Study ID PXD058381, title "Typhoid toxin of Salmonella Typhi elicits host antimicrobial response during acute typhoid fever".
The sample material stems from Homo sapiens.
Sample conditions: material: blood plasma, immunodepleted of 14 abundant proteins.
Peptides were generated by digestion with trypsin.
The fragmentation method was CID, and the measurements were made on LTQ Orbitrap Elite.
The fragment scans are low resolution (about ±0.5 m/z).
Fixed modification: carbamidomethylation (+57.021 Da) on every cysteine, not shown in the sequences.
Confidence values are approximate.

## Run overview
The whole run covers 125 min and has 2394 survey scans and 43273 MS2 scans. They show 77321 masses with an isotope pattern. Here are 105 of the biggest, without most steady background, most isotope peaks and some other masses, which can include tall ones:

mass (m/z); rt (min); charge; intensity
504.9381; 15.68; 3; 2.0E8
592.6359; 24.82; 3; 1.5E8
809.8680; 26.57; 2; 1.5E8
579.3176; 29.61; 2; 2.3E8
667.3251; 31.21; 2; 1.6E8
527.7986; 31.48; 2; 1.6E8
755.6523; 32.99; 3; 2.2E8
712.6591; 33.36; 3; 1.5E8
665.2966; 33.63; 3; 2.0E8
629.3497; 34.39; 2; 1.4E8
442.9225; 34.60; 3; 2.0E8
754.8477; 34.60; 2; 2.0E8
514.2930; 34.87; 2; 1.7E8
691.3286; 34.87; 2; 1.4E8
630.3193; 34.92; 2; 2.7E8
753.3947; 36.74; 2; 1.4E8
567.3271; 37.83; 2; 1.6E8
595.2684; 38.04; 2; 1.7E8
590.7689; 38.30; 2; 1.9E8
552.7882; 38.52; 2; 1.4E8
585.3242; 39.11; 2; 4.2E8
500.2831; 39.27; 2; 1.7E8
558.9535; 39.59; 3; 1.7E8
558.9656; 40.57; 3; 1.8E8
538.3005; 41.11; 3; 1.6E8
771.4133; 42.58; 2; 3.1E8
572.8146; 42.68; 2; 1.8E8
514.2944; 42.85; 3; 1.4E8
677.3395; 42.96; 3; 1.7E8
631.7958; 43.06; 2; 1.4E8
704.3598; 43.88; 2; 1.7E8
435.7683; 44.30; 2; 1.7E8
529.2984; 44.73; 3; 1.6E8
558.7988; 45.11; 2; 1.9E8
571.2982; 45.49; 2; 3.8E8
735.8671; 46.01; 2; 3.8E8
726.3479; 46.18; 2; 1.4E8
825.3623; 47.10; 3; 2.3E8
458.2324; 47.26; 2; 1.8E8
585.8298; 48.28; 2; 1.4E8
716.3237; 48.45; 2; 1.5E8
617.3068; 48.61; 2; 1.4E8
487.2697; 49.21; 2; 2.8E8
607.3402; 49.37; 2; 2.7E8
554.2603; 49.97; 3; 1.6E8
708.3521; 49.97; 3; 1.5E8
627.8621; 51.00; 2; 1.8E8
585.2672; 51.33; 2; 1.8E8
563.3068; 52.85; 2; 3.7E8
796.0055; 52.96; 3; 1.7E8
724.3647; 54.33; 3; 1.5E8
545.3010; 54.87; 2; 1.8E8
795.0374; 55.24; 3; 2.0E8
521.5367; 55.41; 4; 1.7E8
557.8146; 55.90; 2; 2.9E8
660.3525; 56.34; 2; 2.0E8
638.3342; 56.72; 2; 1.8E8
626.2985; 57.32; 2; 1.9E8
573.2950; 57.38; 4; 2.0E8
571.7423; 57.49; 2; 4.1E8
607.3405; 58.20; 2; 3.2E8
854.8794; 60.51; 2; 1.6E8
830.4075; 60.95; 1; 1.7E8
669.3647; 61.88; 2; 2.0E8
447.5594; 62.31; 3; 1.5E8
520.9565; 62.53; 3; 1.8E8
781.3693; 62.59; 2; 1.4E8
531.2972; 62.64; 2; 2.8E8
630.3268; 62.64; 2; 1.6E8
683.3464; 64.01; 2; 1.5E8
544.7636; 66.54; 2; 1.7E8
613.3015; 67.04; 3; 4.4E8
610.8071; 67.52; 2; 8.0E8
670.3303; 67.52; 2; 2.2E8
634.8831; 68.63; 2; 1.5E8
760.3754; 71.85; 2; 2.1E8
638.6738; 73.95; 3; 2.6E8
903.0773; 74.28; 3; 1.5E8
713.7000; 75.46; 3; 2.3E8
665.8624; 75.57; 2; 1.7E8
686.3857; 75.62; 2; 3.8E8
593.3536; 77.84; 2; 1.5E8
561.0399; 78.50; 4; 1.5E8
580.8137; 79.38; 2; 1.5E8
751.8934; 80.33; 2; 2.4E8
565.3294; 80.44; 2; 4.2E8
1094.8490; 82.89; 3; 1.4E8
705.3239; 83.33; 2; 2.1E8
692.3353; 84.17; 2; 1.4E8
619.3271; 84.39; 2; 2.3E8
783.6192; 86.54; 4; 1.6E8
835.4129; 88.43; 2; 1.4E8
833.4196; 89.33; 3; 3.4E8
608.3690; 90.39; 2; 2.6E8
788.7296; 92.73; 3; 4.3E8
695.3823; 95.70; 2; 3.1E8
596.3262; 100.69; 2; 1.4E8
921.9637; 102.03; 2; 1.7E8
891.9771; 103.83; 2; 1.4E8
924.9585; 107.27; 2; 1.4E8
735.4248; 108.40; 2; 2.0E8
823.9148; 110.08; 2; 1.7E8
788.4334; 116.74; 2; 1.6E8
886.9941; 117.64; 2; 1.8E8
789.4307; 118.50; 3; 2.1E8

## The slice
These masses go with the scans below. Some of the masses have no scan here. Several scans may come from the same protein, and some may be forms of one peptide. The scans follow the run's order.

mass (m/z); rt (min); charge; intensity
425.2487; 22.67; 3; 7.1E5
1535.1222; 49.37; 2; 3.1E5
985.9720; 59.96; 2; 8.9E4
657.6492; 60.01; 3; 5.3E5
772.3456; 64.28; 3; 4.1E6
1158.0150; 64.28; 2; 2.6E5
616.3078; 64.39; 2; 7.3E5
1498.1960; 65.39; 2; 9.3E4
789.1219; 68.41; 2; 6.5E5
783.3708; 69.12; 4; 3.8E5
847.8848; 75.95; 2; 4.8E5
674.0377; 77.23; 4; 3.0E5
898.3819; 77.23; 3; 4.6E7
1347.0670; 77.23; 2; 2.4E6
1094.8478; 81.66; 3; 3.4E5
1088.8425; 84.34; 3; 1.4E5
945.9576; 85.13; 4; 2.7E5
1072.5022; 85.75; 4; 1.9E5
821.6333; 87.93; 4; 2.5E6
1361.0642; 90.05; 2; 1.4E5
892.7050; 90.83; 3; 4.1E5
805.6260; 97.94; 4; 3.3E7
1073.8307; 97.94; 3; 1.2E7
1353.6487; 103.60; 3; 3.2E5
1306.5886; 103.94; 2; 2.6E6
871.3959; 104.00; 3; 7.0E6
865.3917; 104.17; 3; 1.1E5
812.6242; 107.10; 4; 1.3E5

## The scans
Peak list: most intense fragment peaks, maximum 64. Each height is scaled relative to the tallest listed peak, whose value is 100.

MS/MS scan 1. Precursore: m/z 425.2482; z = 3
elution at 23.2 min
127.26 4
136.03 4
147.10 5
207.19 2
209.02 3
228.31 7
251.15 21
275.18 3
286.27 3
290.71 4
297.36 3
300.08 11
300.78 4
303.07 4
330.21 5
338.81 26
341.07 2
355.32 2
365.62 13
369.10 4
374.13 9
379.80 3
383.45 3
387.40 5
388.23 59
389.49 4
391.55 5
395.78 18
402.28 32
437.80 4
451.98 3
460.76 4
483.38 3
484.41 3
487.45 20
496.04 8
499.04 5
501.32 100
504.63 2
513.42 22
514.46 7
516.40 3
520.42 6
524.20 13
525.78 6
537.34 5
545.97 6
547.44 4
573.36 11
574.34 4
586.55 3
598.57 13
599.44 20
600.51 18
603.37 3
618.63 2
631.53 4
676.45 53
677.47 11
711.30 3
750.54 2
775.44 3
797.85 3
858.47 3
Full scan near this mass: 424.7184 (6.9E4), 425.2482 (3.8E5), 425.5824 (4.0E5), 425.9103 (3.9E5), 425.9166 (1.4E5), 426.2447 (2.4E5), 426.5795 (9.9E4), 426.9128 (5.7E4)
Labelled peaks: 147.10 is y1+ +K, 501.32 is y5+, 251.15 is y5++, 598.57 is y6+ +P, 300.08 is y6++, 573.36 is y11++, 676.45 is b6+, 338.81 is b6++, 387.40 is b7++ +P, 483.38 is y5-H2O+, 677.47 is b6+ isotope
Proposed peptide: KHPEALPGPISK - confident

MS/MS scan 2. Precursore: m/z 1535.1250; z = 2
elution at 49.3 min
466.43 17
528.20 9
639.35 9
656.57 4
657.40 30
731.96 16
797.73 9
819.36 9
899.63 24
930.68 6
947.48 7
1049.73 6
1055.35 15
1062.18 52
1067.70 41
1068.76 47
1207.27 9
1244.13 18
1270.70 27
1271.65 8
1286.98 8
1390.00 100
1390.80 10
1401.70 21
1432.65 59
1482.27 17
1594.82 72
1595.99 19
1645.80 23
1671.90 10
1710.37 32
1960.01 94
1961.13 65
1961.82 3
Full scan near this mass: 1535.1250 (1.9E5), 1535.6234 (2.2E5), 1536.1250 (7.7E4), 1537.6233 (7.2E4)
Labelled peaks: -
Proposed peptide: unknown

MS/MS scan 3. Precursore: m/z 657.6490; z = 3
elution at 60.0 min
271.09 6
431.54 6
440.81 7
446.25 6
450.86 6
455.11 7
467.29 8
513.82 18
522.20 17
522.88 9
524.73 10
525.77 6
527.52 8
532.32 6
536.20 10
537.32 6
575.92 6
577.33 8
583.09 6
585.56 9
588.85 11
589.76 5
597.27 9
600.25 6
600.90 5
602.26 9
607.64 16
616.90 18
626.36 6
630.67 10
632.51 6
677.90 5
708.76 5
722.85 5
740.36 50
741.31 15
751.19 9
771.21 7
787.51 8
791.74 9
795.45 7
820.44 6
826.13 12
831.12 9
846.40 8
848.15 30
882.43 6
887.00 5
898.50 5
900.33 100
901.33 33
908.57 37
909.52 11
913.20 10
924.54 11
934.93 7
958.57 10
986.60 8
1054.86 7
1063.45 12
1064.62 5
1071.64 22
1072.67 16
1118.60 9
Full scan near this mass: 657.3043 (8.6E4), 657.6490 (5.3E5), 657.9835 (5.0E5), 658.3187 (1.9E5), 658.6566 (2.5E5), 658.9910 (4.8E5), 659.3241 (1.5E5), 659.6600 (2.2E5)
Labelled peaks: 577.33 is y5+, 740.36 is y6+ +Y, 900.33 is y7+ +C, 450.86 is y7++, 1063.45 is y8+ +Y, 532.32 is y8++, 588.85 is y9++ +L, 722.85 is y12++ +GPN, 791.74 is y13++ +H, 848.15 is y14++ +I, 795.45 is b7+, 908.57 is b8+ +L, 1071.64 is b9+ +Y, 536.20 is b9++, 913.20 is b15++, 882.43 is y7-H2O+, 901.33 is y7+ isotope, 909.52 is b8+ isotope, 1064.62 is y8+ isotope, 1072.67 is b9+ isotope
Proposed peptide: YLIHGPNLYCYSDVEK - confident

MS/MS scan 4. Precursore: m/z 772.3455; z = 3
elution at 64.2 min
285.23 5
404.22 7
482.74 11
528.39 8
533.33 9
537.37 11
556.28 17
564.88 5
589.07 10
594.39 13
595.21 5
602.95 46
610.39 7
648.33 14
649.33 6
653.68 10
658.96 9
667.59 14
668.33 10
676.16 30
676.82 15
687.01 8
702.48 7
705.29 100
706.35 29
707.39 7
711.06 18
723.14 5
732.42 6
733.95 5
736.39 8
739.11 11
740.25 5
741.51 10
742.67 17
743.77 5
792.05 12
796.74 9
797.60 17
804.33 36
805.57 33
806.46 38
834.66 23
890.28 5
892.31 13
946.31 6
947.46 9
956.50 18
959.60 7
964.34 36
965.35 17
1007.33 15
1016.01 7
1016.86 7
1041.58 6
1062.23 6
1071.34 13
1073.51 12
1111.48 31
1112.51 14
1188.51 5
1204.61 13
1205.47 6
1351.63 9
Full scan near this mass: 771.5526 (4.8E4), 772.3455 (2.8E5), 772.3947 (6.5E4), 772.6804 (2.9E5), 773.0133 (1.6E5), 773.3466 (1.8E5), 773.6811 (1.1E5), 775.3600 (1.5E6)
Labelled peaks: 404.22 is y3+ +TQR, 533.33 is y4+ +E, 648.33 is y5+ +D, 705.29 is y6+ +G, 804.33 is y7+ +V, 964.34 is y8+ +C, 482.74 is y8++, 1111.48 is y9+ +F, 556.28 is y9++, 736.39 is y12++ +DNM, 1016.01 is y17++, 610.39 is b5+, 1073.51 is b9+, 537.37 is b9++, 1204.61 is b10+ +M, 602.95 is b10++, 1351.63 is b11+ +F, 676.16 is b11++, 834.66 is b14++ +CVG, 892.31 is b15++ +D, 956.50 is b16++ +E, 1071.34 is b18++ +TQ, 946.31 is y8-H2O+, 528.39 is b9-H2O++, 947.46 is b16-H2O++ or y8-NH3+, 649.33 is y5+ isotope, 706.35 is y6+ isotope, 965.35 is y8+ isotope, 1112.51 is y9+ isotope, 1205.47 is b10+ isotope
Proposed peptide: QRPEVFSDNMFCVGDETQR - confident

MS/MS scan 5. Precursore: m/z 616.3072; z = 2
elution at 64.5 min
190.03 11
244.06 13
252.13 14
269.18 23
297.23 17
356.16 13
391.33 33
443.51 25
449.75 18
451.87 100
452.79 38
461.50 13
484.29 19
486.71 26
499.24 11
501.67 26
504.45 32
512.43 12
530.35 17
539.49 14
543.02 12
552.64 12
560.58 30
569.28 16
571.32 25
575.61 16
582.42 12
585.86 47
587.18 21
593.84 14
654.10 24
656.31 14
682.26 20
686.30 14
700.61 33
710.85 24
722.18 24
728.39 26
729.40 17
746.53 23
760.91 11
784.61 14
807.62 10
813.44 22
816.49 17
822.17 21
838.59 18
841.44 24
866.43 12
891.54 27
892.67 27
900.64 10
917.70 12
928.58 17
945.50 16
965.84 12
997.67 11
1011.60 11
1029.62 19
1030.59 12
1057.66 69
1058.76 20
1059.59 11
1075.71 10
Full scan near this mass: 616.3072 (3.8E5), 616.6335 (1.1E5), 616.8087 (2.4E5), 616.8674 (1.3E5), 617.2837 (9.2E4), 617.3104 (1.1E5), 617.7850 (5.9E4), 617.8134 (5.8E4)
Labelled peaks: 391.33 is y3+ +SER, 504.45 is y4+ +I, 746.53 is y6+ +EL, 451.87 is y7++ +R, 728.39 is b5+, 841.44 is b6+ +I, 928.58 is b7+ +S, 1057.66 is b8+ +E, 1058.76 is b8+ isotope
Proposed peptide: (fo)-WDRELISER - leaning

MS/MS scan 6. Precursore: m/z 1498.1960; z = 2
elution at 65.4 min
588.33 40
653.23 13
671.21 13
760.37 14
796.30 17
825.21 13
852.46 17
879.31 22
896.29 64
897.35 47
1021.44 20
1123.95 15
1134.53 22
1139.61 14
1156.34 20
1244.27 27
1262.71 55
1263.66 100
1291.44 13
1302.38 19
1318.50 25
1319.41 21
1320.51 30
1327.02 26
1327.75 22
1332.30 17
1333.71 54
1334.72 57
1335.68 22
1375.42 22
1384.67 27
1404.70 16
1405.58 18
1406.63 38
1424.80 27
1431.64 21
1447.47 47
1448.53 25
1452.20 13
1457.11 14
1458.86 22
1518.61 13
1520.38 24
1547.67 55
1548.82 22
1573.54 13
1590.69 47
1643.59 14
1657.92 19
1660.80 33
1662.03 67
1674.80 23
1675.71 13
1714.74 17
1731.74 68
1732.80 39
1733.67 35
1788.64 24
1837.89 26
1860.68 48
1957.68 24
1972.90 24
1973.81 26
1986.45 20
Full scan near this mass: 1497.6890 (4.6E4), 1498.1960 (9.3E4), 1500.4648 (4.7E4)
Labelled peaks: 588.33 is y5+, 760.37 is y7+ +AT, 1021.44 is y9+ +TC, 1134.53 is y10+ +L, 1262.71 is y12+ +GA, 1333.71 is y13+ +A, 1404.70 is y14+ +A, 1674.80 is y17+ +QAA, 1837.89 is y18+ +Y, 896.29 is b7+, 1156.34 is b9+ +PY, 1447.47 is b11+ +YQ, 1518.61 is b12+ +A, 1660.80 is b14+ +AA, 1731.74 is b15+ +A, 1788.64 is b16+ +G, 1972.90 is b18+ +AL, 879.31 is b7-NH3+, 1139.61 is b9-NH3+, 1302.38 is b10-NH3+, 1643.59 is b14-NH3+, 1714.74 is b15-NH3+, 1291.44 is a10+, 897.35 is b7+ isotope, 1448.53 is b11+ isotope, 1675.71 is y17+ isotope, 1732.80 is b15+ isotope, 1973.81 is b18+ isotope
Proposed peptide: VQNHCQEPYYQAAAAGALTCATPGTWK as its M+2 isotope - fairly confident

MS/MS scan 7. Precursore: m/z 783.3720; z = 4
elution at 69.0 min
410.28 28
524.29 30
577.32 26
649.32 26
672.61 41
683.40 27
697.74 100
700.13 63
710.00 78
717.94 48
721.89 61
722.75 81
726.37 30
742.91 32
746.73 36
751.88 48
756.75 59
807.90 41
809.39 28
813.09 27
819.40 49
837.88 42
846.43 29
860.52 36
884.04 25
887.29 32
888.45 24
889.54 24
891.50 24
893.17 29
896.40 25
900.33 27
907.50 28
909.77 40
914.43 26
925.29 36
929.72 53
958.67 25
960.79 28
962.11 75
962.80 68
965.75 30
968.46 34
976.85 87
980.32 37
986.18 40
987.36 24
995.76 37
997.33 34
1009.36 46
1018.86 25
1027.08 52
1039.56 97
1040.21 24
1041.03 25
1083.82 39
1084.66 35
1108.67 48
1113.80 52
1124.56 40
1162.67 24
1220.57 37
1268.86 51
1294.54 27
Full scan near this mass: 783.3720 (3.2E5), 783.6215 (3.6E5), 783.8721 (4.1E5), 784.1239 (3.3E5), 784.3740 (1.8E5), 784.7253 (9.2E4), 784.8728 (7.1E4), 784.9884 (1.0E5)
Labelled peaks: 524.29 is y3+ +YWR, 819.40 is y6+ +GTH, 410.28 is y6++, 1124.56 is y9+ +AFS, 976.85 is y17++, 1027.08 is y18++ +T, 1083.82 is y19++ +L, 1162.67 is y21++ +SA, 813.09 is y22+++ +L, 1268.86 is y23++ +V, 846.43 is y23+++, 884.04 is y24+++ +L, 929.72 is y25+++ +H, 962.11 is y26+++ +P, 807.90 is b15++, 1039.56 is b20++, 577.32 is b5-H2O+
Proposed peptide: CSPHLVLSALTSD(-h2o)NHGATYAFSGTHYWR - tentative; else CSPHLVLSALTS(-h2o)DNHGATYAFSGTHYWR - doubtful; else CSPHLVLSALTSDNHGAT(-h2o)YAFSGTHYWR - doubtful; else CSPHLVLSALT(-h2o)SDNHGATYAFSGTHYWR - doubtful

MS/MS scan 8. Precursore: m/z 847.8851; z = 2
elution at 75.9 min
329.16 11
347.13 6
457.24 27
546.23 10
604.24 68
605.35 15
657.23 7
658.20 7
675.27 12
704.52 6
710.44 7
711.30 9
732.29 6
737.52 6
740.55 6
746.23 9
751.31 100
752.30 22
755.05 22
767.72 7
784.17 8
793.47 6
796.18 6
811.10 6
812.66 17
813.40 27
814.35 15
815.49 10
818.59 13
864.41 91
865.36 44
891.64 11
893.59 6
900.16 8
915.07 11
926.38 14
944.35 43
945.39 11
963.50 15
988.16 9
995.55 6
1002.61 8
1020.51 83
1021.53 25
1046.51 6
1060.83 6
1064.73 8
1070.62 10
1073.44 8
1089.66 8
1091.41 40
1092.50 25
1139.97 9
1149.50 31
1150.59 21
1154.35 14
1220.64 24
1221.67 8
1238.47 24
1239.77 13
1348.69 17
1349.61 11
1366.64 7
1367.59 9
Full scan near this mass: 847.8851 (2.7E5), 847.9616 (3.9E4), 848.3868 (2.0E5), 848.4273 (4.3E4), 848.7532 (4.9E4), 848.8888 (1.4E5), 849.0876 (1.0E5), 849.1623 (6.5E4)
Labelled peaks: 329.16 is y3+ +GD(-h2o)R, 457.24 is y4+ +Q, 604.24 is y5+ +F, 751.31 is y6+ +F, 864.41 is y7+ +L, 963.50 is y8+ +V, 1020.51 is y9+ +G, 1149.50 is y10+ +E, 1220.64 is y11+ +A, 1348.69 is y12+ +Q, 755.05 is y13++ +C, 347.13 is b3+ +GEC, 546.23 is b5+ +QA, 675.27 is b6+ +E, 732.29 is b7+ +G, 944.35 is b9+ +VL, 1091.41 is b10+ +F, 1238.47 is b11+ +F, 1366.64 is b12+ +Q, 1002.61 is y9-H2O+, 657.23 is b6-H2O+, 658.20 is b6-NH3+, 926.38 is b9-H2O+, 1073.44 is b10-H2O+, 605.35 is y5+ isotope, 752.30 is y6+ isotope, 865.36 is y7+ isotope, 945.39 is b9+ isotope, 1021.53 is y9+ isotope, 1092.50 is b10+ isotope, 1150.59 is y10+ isotope, 1221.67 is y11+ isotope, 1349.61 is y12+ isotope
Proposed peptide: GECQAEGVLFFQGD(-h2o)R - fairly confident

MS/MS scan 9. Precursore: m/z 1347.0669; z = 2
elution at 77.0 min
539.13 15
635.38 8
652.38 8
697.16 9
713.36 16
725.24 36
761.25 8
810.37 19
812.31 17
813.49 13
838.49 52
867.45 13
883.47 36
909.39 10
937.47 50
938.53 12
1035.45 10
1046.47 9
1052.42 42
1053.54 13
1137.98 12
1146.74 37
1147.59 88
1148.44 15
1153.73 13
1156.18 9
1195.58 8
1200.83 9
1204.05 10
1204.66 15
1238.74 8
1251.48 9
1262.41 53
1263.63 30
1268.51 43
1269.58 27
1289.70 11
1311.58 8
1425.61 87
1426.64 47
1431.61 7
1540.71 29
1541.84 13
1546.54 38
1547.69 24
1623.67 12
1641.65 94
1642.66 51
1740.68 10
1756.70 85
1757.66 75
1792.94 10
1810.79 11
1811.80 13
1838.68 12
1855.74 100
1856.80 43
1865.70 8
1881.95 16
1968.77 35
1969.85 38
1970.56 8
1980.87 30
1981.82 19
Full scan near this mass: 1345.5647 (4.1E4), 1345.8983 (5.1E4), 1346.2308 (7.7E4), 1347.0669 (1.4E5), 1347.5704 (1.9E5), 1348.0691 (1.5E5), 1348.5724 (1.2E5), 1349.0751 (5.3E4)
Labelled peaks: 713.36 is y5+, 812.31 is y6+ +V, 883.47 is y7+ +A, 1046.47 is y8+ +Y, 1147.59 is y9+ +T, 1262.41 is y10+ +D, 1425.61 is y11+ +Y, 1540.71 is y12+ +D, 1641.65 is y13+ +T, 1756.70 is y14+ +D, 1855.74 is y15+ +V, 1968.77 is y16+ +I, 1146.74 is y18++ +HW, 1204.05 is y19++ +D, 539.13 is b5+, 725.24 is b6+ +W, 838.49 is b7+ +I, 937.47 is b8+ +V, 1052.42 is b9+ +D, 1268.51 is b11+ +TD, 1431.61 is b12+ +Y, 1546.54 is b13+ +D, 1810.79 is b15+ +TY, 1881.95 is b16+ +A, 1980.87 is b17+ +V, 1623.67 is y13-H2O+, 1838.68 is y15-NH3+, 1035.45 is b9-NH3+, 1251.48 is b11-NH3+, 697.16 is a6+, 810.37 is a7+, 909.39 is a8+, 938.53 is b8+ isotope, 1053.54 is b9+ isotope, 1148.44 is y9+ isotope, 1269.58 is b11+ isotope, 1426.64 is y11+ isotope, 1541.84 is y12+ isotope, 1547.69 is b13+ isotope, 1642.66 is y13+ isotope, 1757.66 is y14+ isotope, 1811.80 is b15+ isotope, 1856.80 is y15+ isotope, 1969.85 is y16+ isotope, 1981.82 is b17+ isotope
Proposed peptide: GNDDHWIVDTDYDTYAVQYSCR - confident

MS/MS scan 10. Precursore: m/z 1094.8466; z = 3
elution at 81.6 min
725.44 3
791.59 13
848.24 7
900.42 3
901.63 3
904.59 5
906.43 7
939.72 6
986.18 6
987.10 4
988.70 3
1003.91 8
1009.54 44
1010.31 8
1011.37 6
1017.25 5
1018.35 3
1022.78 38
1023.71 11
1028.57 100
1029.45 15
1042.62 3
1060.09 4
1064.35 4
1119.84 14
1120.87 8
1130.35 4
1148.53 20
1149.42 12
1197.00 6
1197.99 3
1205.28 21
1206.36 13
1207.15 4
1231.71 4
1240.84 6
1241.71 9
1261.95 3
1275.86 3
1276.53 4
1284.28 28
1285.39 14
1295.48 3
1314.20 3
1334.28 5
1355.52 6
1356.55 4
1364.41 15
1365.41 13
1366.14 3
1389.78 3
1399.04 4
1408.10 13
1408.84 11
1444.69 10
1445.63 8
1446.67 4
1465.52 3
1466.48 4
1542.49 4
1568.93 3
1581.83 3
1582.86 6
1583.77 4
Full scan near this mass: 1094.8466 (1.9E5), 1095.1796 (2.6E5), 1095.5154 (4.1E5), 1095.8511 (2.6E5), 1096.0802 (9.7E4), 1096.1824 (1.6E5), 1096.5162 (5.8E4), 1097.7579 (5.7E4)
Relative to scan 3, this peptide measures about 1311.59 Da heavier. Shared peaks include scan 3's y7+ and y13++. Shifted by that mass, divided by the ion's charge: that scan's b15++ to 1568.93 (b29++ here).
Labelled peaks: 900.42 is y7+, 1444.69 is y12+, 1581.83 is y13+ +H, 791.59 is y13++, 904.59 is y15++ +LI, 986.18 is y16++ +Y, 1042.62 is y17++ +L, 1119.84 is y19++ +PG, 1148.53 is y20++ +G, 1205.28 is y21++ +N, 1240.84 is y22++ +A, 1284.28 is y23++ +S, 1364.41 is y24++ +C, 1408.10 is y25++ +S, 1009.54 is y27+++ +PN, 1028.57 is y28+++ +G, 1568.93 is b29++, 1445.63 is y12+ isotope
Proposed peptide: SLGPNSCSANGPGLYLIHGPNLYCYSDVEK - confident

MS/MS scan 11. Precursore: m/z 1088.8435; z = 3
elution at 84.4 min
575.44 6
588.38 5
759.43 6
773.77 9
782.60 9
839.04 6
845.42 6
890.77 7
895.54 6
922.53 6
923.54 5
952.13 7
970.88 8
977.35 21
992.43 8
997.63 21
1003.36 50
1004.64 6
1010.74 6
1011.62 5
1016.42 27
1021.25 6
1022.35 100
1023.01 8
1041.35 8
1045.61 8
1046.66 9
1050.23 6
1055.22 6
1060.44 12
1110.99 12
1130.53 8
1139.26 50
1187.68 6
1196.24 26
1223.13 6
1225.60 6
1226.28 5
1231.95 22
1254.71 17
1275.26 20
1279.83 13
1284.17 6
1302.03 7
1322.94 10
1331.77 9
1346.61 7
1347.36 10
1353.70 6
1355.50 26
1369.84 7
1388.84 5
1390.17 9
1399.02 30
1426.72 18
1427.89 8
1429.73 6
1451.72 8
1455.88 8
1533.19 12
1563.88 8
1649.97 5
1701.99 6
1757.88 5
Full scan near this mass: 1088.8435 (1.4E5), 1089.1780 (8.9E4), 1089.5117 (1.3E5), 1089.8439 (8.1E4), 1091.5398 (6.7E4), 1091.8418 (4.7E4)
Compared with scan 10, this peptide measures about 18.01 Da lighter. Moved by the same mass, divided by the ion's charge: that scan's y12+ to 1426.72, y13+ to 1563.88, y13++ to 782.60, y15++ to 895.54, y16++ to 977.35.
Labelled peaks: 1426.72 is y12+, 1563.88 is y13+ +H, 782.60 is y13++, 839.04 is y14++ +I, 895.54 is y15++ +L, 977.35 is y16++ +Y, 1139.26 is y20++, 1196.24 is y21++ +N, 1231.95 is y22++ +A, 1275.26 is y23++ +S, 1355.50 is y24++ +C, 1399.02 is y25++ +S, 1455.88 is y26++ +N, 1003.36 is y27+++ +P, 1533.19 is y28++ +G, 1022.35 is y28+++, 1701.99 is b17+, 1353.70 is b25++, 1110.99 is y19++ or b22++, 1130.53 is y20-NH3++ or y20-H2O++, 1427.89 is y12+ isotope
Proposed peptide: SLGPNSCSANGPGLYLIHGPNLYCYSD(-h2o)VEK - tentative; else SLGPNSCSANGPGLYLIHGPNLYCYS(-h2o)DVEK - doubtful; else SLGPNSCSANGPGLYLIHGPNLYCYSDVE(-h2o)K - doubtful

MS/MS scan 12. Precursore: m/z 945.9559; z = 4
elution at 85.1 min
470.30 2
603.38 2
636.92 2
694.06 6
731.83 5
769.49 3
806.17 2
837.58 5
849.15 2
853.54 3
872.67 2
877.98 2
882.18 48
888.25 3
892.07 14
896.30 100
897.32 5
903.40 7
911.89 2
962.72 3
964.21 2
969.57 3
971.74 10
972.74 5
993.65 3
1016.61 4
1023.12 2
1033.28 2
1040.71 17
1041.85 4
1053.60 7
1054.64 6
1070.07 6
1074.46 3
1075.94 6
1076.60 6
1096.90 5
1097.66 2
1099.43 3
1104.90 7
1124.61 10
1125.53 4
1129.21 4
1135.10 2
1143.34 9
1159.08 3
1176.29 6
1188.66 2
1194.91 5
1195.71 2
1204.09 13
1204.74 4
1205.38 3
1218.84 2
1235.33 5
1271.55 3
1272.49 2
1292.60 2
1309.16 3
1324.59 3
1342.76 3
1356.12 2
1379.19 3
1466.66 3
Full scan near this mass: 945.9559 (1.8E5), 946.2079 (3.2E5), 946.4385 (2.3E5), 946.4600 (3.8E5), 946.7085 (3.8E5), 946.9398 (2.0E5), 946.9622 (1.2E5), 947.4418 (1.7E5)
Labelled peaks: 872.67 is y8+, 1074.46 is y10+ +SD, 971.74 is y17++, 1040.71 is y18++ +H, 1235.33 is y21++ +YLI, 1143.34 is y31+++, 969.57 is y9-H2O+, 1124.61 is b12-H2O+
Proposed peptide: SLGPNSCSANGPGLYLIHGPN(deam)LYCYSDVEKLNAAK - tentative; else SLGPNSCSAN(deam)GPGLYLIHGPNLYCYSDVEKLNAAK - doubtful

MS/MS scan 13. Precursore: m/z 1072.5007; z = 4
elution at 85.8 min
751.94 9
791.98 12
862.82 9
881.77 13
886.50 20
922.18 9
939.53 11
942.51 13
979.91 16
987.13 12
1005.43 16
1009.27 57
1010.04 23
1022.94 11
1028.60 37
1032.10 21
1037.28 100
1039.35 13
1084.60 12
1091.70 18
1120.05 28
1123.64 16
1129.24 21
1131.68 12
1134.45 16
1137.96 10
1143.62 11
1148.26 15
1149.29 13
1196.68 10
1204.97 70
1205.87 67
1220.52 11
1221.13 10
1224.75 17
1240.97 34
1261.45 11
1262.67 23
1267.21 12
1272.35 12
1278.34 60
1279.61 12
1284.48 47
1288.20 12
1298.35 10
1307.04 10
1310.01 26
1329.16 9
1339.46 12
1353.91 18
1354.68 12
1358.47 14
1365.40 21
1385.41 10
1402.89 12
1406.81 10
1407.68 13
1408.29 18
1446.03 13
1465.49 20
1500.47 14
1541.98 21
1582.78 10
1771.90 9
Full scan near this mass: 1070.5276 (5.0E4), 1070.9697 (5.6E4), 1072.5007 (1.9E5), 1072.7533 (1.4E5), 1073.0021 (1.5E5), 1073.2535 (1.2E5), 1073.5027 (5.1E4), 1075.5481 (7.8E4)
Compared with scan 10, the neutral mass is about 1004.46 Da heavier. Recurring here: scan 10's y13++, y19++, y22++, y23++, y25++ and y28+++.
Labelled peaks: 1582.78 is y13+, 791.98 is y13++, 1120.05 is y19++, 1240.97 is y22++ +ANG, 1284.48 is y23++ +S, 1408.29 is y25++ +SC, 1465.49 is y26++ +N, 1028.60 is y28+++ +GP, 1224.75 is y33+++, 1278.34 is y34+++ +C, 1339.46 is y36+++ +AL, 1261.45 is b12+, 939.53 is b18++ or y25+++, 1358.47 is b13+ or y37+++
Proposed peptide: VDGALCMEKSLGPNSCSANGPGLYLIHGPN(deam)LYCYSDVEK - tentative; else VDGALCMEKSLGPNSCSANGPGLYLIHGPNLYCYSDVEK as its M+1 isotope - doubtful; else VDGALCMEKSLGPNSCSAN(deam)GPGLYLIHGPNLYCYSDVEK - doubtful

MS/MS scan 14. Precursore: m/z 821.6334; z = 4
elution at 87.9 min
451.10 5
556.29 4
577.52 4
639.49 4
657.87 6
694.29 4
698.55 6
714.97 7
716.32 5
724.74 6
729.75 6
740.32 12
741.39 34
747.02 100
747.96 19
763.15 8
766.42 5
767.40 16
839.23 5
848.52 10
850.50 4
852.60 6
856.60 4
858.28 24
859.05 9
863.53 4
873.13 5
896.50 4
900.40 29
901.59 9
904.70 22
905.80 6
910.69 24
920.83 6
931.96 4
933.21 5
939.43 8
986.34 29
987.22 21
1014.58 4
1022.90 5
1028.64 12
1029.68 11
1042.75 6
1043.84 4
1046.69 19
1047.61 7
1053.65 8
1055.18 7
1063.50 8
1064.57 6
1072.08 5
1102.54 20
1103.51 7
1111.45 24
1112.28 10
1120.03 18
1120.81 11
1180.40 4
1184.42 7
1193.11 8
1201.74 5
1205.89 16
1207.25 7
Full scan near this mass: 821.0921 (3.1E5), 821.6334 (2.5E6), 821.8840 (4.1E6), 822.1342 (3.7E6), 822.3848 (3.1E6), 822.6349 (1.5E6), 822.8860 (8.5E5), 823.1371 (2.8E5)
Labelled peaks: 740.32 is y6+, 900.40 is y7+ +C, 1063.50 is y8+ +Y, 904.70 is y15++, 986.34 is y16++ +Y, 1042.75 is y17++ +L, 1120.03 is y19++ +PG, 747.02 is y19+++, 1205.89 is y21++ +N(deam)G, 939.43 is y25+++, 556.29 is b6+, 716.32 is b7+ +C, 901.59 is y7+ isotope, 1064.57 is y8+ isotope
Proposed peptide: SLGPNSCSAN(deam)GPGLYLIHGPNLYCYSDVEK - tentative; else SLGPNSCSANGPGLYLIHGPN(deam)LYCYSDVEK - doubtful

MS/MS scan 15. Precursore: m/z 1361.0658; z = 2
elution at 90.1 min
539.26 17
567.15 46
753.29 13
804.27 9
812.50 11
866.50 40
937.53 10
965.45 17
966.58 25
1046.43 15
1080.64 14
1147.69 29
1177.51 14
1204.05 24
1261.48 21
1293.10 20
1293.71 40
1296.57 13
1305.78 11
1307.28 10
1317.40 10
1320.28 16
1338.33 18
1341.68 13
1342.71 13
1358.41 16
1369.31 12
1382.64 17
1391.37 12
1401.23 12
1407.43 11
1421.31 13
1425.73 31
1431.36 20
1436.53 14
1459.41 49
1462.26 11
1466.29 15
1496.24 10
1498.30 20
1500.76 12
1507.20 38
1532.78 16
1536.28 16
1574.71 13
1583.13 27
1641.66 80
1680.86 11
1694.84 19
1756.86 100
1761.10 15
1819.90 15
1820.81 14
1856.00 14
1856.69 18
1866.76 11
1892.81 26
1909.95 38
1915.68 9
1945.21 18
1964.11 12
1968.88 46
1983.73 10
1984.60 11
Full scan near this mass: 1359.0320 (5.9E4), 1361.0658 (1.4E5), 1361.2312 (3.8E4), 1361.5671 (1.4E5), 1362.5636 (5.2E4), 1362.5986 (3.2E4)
Against scan 9, the neutral mass is about 28.00 Da heavier. The peaks in common include scan 9's y8+, y9+, y11+, y13+, y14+, y15+, y16+ and y19++. Moved by the same mass: that scan's b5+ to 567.15, b6+ to 753.29, b7+ to 866.50, b8+ to 965.45, b9+ to 1080.64.
Labelled peaks: 812.50 is y6+, 1046.43 is y8+ +YA, 1147.69 is y9+ +T, 1425.73 is y11+ +YD, 1641.66 is y13+ +TD, 1756.86 is y14+ +D, 1856.00 is y15+ +V, 1968.88 is y16+ +I, 1204.05 is y19++ +DHW, 567.15 is b5+, 753.29 is b6+ +W, 866.50 is b7+ +I, 965.45 is b8+ +V, 1080.64 is b9+ +D, 1296.57 is b11+ +TD, 1459.41 is b12+ +Y, 1574.71 is b13+ +D, 1909.95 is b16+ +TYA, 1892.81 is b16-NH3+, 539.26 is a5+, 937.53 is a8+
Proposed peptide: (fo)-GNDDHWIVDTDYDTYAVQYSCR - fairly confident

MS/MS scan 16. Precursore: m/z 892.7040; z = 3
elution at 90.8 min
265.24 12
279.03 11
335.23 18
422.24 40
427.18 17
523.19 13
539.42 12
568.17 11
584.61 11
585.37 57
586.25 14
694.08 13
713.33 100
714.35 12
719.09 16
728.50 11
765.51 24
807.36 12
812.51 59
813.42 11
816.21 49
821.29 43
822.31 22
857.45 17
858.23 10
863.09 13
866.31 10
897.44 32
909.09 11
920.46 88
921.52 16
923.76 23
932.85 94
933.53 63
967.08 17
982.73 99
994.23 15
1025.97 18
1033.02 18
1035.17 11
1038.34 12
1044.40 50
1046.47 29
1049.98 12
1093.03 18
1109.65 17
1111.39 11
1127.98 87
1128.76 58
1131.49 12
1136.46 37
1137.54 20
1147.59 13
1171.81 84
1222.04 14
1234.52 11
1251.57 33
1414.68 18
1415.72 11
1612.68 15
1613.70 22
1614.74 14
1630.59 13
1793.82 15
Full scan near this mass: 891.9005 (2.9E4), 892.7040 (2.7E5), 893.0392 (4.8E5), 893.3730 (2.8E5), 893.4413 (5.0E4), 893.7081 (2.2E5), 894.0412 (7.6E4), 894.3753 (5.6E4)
Labelled peaks: -
Proposed peptide: unknown

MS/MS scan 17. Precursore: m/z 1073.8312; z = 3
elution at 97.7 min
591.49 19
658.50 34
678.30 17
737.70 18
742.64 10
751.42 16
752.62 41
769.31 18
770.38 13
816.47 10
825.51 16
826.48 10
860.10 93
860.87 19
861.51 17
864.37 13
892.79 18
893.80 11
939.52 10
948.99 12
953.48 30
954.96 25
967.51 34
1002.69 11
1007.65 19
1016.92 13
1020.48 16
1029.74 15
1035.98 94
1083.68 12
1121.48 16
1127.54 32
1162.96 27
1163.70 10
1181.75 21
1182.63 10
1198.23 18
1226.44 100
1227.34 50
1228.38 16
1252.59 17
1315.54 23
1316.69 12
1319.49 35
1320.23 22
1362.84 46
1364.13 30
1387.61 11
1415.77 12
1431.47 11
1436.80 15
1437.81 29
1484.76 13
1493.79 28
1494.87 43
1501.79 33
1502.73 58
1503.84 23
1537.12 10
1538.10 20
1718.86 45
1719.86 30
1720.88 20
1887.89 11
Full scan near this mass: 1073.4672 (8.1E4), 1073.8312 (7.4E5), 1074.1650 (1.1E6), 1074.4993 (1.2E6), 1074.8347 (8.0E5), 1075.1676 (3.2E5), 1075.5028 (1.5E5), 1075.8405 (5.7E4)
Labelled peaks: 678.30 is y5+, 825.51 is y6+ +F, 967.51 is y8+ +AA, 1181.75 is y10+ +VD, 1252.59 is y11+ +A, 1436.80 is y13+ +PS, 1493.79 is y14+ +G, 1718.86 is y16+ +PQ, 860.10 is y16++, 1121.48 is y20++, 1226.44 is y22++ +PI, 1319.49 is y23++ +W, 1362.84 is y24++ +S, 1431.47 is y25++ +H, 1035.98 is y27+++ +GW, 769.31 is b6+, 658.50 is b11++, 1501.79 is b12+ +W, 864.37 is b14++ +PQ, 892.79 is b15++ +G, 1162.96 is b21++, 1198.23 is b22++ +A, 1537.12 is b27++, 1163.70 is y10-H2O+, 1887.89 is y17-NH3+, 1484.76 is b12-NH3+, 591.49 is y10++ or y4+, 751.42 is b12++ or b6-H2O+, 1016.92 is y18++ or y26+++, 1315.54 is b11+ or b24++, 826.48 is y6+ isotope, 1182.63 is y10+ isotope, 1719.86 is y16+ isotope
Proposed peptide: DGWHSWPIAHQWPQGPSAVDAAFSWEEK - confident

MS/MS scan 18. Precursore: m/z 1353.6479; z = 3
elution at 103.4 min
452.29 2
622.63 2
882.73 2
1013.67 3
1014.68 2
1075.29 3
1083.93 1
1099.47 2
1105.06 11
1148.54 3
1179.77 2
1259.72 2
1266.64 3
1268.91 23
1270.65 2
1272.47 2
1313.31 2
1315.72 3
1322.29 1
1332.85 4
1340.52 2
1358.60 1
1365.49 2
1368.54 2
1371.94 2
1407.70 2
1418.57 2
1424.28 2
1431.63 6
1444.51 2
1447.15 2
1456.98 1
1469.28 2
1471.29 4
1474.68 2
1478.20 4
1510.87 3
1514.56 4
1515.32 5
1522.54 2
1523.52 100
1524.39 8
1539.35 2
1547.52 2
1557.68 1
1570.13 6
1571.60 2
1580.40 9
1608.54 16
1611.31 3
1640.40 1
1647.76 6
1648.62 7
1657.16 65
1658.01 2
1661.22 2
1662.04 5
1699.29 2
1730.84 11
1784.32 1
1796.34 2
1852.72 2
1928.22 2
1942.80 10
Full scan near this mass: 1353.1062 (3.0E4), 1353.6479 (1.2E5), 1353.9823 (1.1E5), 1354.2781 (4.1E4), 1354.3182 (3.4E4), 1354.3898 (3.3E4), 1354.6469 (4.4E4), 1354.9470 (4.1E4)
Labelled peaks: 1268.91 is y22++, 1431.63 is y25++ +PLD, 1474.68 is y26++ +S, 1523.52 is y27++ +P, 1608.54 is y29++ +GI, 1657.16 is y30++ +P, 1105.06 is y30+++, 1852.72 is y33++ +DEF, 1315.72 is y35+++ +LQ, 1013.67 is b9+, 1510.87 is b27++, 1539.35 is b28++ +G, 1942.80 is b35++, 1014.68 is b9+ isotope
Proposed peptide: LLQDEFPGIPSPLDAAVECHRGECQAEGVLFFQGDR as its M+1 isotope - doubtful; else LLQDEFPGIPSPLDAAVECHRGECQ(deam)AEGVLFFQGDR - doubtful; else LLQDEFPGIPSPLDAAVECHRGECQAEGVLFFQ(deam)GDR - doubtful; else LLQDEFPGIPSPLDAAVECHR(cit)GECQAEGVLFFQGDR - doubtful

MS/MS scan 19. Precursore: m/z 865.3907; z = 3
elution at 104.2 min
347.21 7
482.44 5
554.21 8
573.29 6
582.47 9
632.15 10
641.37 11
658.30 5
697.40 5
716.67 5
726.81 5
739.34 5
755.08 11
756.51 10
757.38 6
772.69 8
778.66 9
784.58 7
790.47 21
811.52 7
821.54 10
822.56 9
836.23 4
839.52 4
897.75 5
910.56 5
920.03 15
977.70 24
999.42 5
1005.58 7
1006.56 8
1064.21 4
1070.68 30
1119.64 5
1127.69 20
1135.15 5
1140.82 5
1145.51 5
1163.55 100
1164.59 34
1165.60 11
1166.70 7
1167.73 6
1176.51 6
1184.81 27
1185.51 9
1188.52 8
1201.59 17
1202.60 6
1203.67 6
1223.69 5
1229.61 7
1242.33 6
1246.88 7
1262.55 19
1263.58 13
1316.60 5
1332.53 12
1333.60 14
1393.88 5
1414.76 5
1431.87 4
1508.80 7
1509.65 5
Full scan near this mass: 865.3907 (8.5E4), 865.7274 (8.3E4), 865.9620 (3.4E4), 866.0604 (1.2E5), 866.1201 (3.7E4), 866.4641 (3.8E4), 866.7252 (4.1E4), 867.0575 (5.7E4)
Labelled peaks: 1005.58 is y9+, 1163.55 is y11+ +GT, 582.47 is y11++, 1262.55 is y12+ +V, 632.15 is y12++, 697.40 is y13++ +M, 1508.80 is y14+ +D, 755.08 is y14++, 790.47 is y15++ +A, 920.03 is y17++ +VC, 977.70 is y18++ +D, 1070.68 is y19++ +W, 1127.69 is y20++ +N, 1184.81 is y21++ +N, 641.37 is b5+, 756.51 is b6+ +D, 1201.59 is b10+, 1332.53 is b11+ +M, 1145.51 is y11-H2O+, 573.29 is y11-H2O++, 910.56 is b16-H2O++, 1164.59 is y11+ isotope, 1202.60 is b10+ isotope, 1263.58 is y12+ isotope, 1509.65 is y14+ isotope
Proposed peptide: LLNNWDVCADMVGTFTDTED(-h2o)PAK - doubtful; else LLNNWDVCADMVGTFTD(-h2o)TEDPAK - doubtful; else LLNNWDVCADMVGTFTDT(-h2o)EDPAK - doubtful; else LLNNWDVCADMVGTFT(-h2o)DTEDPAK - doubtful

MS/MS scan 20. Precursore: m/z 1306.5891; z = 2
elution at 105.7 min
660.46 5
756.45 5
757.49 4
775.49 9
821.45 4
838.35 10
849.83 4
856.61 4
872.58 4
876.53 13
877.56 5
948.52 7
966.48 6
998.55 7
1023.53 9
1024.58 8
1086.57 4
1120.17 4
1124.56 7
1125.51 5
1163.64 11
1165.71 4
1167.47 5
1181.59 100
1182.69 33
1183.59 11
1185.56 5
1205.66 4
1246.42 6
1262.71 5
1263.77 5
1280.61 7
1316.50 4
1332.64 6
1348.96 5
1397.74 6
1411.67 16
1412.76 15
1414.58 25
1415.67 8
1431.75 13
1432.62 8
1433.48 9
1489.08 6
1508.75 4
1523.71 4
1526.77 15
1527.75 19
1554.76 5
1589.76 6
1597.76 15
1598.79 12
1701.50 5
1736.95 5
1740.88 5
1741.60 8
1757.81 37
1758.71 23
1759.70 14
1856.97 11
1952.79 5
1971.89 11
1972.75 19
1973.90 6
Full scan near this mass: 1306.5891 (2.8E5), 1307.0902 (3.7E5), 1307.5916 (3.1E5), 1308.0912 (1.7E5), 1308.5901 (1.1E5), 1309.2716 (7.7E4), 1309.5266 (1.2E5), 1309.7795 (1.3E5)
Labelled peaks: 660.46 is y6+, 775.49 is y7+ +D, 876.53 is y8+ +T, 1023.53 is y9+ +F, 1124.56 is y10+ +T, 1181.59 is y11+ +G, 1280.61 is y12+ +V, 1411.67 is y13+ +M, 1526.77 is y14+ +D, 1597.76 is y15+ +A, 1757.81 is y16+ +C, 1856.97 is y17+ +V, 1971.89 is y18+ +D, 756.45 is b6+, 1086.57 is b9+ +VCA, 1332.64 is b11+ +DM, 1431.75 is b12+ +V, 1589.76 is b14+ +GT, 1736.95 is b15+ +F, 1952.79 is b17+ +TD, 1163.64 is y11-H2O+, 1262.71 is y12-H2O+, 1508.75 is y14-H2O+, 838.35 is b7-NH3+, 998.55 is b8-NH3+, 877.56 is y8+ isotope, 1125.51 is y10+ isotope, 1182.69 is y11+ isotope, 1263.77 is y12-H2O+ isotope, 1412.76 is y13+ isotope, 1432.62 is b12+ isotope, 1598.79 is y15+ isotope, 1758.71 is y16+ isotope
Proposed peptide: LLNNWDVCADMVGTFTDTEDPAK - confident

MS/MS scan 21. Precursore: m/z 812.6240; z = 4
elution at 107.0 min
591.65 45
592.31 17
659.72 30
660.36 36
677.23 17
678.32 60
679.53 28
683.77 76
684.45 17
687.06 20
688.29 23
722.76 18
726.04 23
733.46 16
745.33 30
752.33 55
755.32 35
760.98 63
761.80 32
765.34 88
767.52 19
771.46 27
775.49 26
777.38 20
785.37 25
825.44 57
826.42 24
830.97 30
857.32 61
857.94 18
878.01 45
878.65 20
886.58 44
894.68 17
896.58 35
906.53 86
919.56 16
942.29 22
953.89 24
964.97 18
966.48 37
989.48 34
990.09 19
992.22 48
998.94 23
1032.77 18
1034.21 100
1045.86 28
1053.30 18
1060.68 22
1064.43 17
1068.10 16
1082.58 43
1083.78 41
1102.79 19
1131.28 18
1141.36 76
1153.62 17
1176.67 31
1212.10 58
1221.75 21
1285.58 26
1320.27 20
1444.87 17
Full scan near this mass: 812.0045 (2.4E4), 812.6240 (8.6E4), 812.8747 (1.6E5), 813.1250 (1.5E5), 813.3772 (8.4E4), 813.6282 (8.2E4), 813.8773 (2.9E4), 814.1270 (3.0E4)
Labelled peaks: 678.32 is y5+, 825.44 is y6+ +F, 896.58 is y7+ +A, 1082.58 is y9+ +DA, 765.34 is b12++, 878.01 is b14++ +PQ, 906.53 is b15++ +G, 998.94 is b17++ +PS, 1034.21 is b18++ +A, 1141.36 is b20++ +VD, 1176.67 is b21++ +A, 1212.10 is b22++ +A, 1285.58 is b23++ +F, 886.58 is b24+++ +S, 1320.27 is b24-H2O++, 591.65 is y10++ or y4+, 989.48 is b8-H2O+ or b17-H2O++, 826.42 is y6+ isotope
Proposed peptide: (fo)-DGWHSWPIAHQWPQGPSAVDAAFSWEEK - doubtful; else DGWHS(fo)WPIAHQWPQGPSAVDAAFSWEEK - doubtful

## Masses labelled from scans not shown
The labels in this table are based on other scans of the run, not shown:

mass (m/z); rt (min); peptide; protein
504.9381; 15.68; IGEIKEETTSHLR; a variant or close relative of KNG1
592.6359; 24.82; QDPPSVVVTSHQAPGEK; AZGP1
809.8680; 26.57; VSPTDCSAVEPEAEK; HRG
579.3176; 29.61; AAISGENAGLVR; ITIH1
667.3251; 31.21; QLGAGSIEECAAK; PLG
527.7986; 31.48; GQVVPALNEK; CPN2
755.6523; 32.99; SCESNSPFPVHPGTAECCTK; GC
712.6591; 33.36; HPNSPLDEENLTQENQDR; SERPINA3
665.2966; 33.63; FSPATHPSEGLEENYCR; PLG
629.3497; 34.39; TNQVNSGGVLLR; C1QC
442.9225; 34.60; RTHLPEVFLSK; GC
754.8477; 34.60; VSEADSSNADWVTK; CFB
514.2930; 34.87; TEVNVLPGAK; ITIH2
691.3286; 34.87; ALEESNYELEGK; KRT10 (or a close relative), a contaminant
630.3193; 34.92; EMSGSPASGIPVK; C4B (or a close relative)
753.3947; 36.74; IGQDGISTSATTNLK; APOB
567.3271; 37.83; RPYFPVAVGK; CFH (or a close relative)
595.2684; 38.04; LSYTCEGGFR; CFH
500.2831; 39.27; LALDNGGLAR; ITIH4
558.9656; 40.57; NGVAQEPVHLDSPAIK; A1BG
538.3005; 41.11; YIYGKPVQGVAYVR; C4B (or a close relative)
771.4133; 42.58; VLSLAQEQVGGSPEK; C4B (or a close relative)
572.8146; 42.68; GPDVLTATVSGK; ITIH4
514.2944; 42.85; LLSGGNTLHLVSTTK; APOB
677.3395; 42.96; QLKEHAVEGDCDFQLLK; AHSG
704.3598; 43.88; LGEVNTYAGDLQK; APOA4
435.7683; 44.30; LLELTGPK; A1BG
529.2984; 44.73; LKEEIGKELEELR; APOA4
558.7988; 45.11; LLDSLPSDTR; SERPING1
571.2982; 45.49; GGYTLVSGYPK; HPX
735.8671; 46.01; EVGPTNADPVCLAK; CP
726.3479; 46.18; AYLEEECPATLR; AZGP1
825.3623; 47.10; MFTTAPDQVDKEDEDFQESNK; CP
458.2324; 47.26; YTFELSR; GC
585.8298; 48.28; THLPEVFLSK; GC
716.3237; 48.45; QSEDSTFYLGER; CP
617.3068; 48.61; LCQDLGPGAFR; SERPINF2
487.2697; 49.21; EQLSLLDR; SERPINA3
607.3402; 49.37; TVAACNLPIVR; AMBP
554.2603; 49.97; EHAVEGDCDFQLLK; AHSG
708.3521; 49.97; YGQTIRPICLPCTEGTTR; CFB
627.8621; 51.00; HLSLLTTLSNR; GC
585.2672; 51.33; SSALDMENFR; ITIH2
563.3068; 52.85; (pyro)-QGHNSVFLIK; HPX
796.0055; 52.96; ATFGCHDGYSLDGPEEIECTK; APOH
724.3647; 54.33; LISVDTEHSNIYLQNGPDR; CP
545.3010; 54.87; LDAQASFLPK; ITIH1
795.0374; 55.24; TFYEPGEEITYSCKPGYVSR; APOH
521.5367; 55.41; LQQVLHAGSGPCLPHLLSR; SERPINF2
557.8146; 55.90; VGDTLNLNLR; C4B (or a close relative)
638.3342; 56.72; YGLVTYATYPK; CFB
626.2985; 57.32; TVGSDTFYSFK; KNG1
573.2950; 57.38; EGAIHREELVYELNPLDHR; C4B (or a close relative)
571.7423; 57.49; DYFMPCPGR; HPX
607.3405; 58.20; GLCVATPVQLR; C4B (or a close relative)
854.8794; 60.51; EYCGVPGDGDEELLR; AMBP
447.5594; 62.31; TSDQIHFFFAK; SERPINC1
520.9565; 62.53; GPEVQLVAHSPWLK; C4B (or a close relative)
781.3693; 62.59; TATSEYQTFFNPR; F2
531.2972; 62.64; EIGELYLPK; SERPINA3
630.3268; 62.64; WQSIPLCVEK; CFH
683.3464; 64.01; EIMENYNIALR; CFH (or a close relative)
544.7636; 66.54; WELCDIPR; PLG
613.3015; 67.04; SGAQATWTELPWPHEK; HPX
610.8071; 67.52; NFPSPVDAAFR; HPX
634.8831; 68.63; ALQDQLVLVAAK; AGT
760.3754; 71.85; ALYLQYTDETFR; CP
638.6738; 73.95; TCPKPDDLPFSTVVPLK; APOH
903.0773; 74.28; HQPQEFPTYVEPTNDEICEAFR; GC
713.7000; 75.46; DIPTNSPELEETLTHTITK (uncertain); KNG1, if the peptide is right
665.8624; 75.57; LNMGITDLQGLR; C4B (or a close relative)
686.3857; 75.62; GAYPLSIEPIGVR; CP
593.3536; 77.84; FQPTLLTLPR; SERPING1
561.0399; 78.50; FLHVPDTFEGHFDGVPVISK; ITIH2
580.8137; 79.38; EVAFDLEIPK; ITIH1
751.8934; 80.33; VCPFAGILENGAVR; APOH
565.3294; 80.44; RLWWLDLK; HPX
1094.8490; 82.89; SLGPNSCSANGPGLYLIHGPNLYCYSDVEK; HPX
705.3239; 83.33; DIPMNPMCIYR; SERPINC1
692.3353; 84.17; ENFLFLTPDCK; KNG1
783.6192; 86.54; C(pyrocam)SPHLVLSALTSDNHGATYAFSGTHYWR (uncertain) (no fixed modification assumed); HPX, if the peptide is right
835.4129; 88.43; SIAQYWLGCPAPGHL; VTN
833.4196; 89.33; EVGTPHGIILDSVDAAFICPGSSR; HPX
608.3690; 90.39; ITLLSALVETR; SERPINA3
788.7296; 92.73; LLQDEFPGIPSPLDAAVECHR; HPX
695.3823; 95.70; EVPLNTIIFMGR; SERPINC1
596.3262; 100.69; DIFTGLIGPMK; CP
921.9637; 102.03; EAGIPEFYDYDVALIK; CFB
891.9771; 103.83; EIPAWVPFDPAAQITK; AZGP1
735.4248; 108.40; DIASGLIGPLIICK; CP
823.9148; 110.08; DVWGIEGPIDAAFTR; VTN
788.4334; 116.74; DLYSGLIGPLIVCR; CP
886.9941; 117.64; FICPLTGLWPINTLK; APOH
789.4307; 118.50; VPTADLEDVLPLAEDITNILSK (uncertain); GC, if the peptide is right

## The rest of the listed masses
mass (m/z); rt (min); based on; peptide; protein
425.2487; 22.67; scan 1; KHPEALPGPISK; TIE1
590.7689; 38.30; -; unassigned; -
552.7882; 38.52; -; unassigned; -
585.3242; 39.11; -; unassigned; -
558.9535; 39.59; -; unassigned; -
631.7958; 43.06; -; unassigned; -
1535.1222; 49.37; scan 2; unassigned; -
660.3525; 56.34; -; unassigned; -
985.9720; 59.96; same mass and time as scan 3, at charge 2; YLIHGPNLYCYSDVEK; HPX
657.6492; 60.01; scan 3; YLIHGPNLYCYSDVEK; HPX
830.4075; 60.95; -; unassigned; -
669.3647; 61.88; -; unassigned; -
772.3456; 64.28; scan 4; QRPEVFSDNMFCVGDETQR; C1RL
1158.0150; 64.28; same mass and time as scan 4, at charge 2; QRPEVFSDNMFCVGDETQR; C1RL
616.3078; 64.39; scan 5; (fo)-WDRELISER (uncertain); HPX, if the peptide is right
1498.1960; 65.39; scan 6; VQNHCQEPYYQAAAAGALTCATPGTWK as its M+2 isotope; C1RL
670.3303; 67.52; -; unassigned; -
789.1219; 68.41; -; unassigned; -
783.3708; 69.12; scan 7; CSPHLVLSALTSD(-h2o)NHGATYAFSGTHYWR (site uncertain); HPX
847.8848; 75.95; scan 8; GECQAEGVLFFQGD(-h2o)R; HPX
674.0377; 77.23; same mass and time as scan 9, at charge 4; GNDDHWIVDTDYDTYAVQYSCR; RBP4
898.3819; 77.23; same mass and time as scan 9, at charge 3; GNDDHWIVDTDYDTYAVQYSCR; RBP4
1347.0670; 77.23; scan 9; GNDDHWIVDTDYDTYAVQYSCR; RBP4
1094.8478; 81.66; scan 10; SLGPNSCSANGPGLYLIHGPNLYCYSDVEK; HPX
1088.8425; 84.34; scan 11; SLGPNSCSANGPGLYLIHGPNLYCYSD(-h2o)VEK (site uncertain); HPX
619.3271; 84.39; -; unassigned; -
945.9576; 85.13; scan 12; SLGPNSCSANGPGLYLIHGPN(deam)LYCYSDVEKLNAAK (uncertain); HPX, if the peptide is right
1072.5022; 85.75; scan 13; VDGALCMEKSLGPNSCSANGPGLYLIHGPN(deam)LYCYSDVEK (uncertain); HPX, if the peptide is right
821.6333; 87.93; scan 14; SLGPNSCSAN(deam)GPGLYLIHGPNLYCYSDVEK (only a guess); HPX, if the peptide is right
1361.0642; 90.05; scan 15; (fo)-GNDDHWIVDTDYDTYAVQYSCR; RBP4
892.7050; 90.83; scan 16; unassigned; -
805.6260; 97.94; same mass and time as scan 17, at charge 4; DGWHSWPIAHQWPQGPSAVDAAFSWEEK; HPX
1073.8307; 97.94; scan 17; DGWHSWPIAHQWPQGPSAVDAAFSWEEK; HPX
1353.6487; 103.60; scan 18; LLQDEFPGIPSPLDAAVECHRGECQAEGVLFFQGDR as its M+1 isotope (only a guess); HPX, if the peptide is right
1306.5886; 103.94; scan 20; LLNNWDVCADMVGTFTDTEDPAK; RBP4
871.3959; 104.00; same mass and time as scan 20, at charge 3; LLNNWDVCADMVGTFTDTEDPAK; RBP4
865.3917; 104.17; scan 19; LLNNWDVCADMVGTFTDTED(-h2o)PAK (only a guess); RBP4, if the peptide is right
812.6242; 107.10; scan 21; (fo)-DGWHSWPIAHQWPQGPSAVDAAFSWEEK (only a guess); HPX, if the peptide is right
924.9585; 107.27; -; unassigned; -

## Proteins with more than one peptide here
- Scans 3, 7, 8, 10, 11 and 17: 5 peptides of Hemopexin (HPX, P02790). These scans cover residues 152-166, 257-284, 290-317 and 412-441 of its 462 residues. Scans 5, 12, 13, 14, 18 and 21 may belong here too.
- Scans 4 and 6: 2 peptides of Complement C1r subcomponent-like protein (C1RL, Q9NZP8). These scans cover residues 191-217 and 410-428 of its 487 residues.
- Scans 9, 15 and 20: 2 peptides of Retinol-binding protein 4 (RBP4, P02753). These scans cover residues 81-103 and 118-139 of its 201 residues. Scan 19 may belong here too.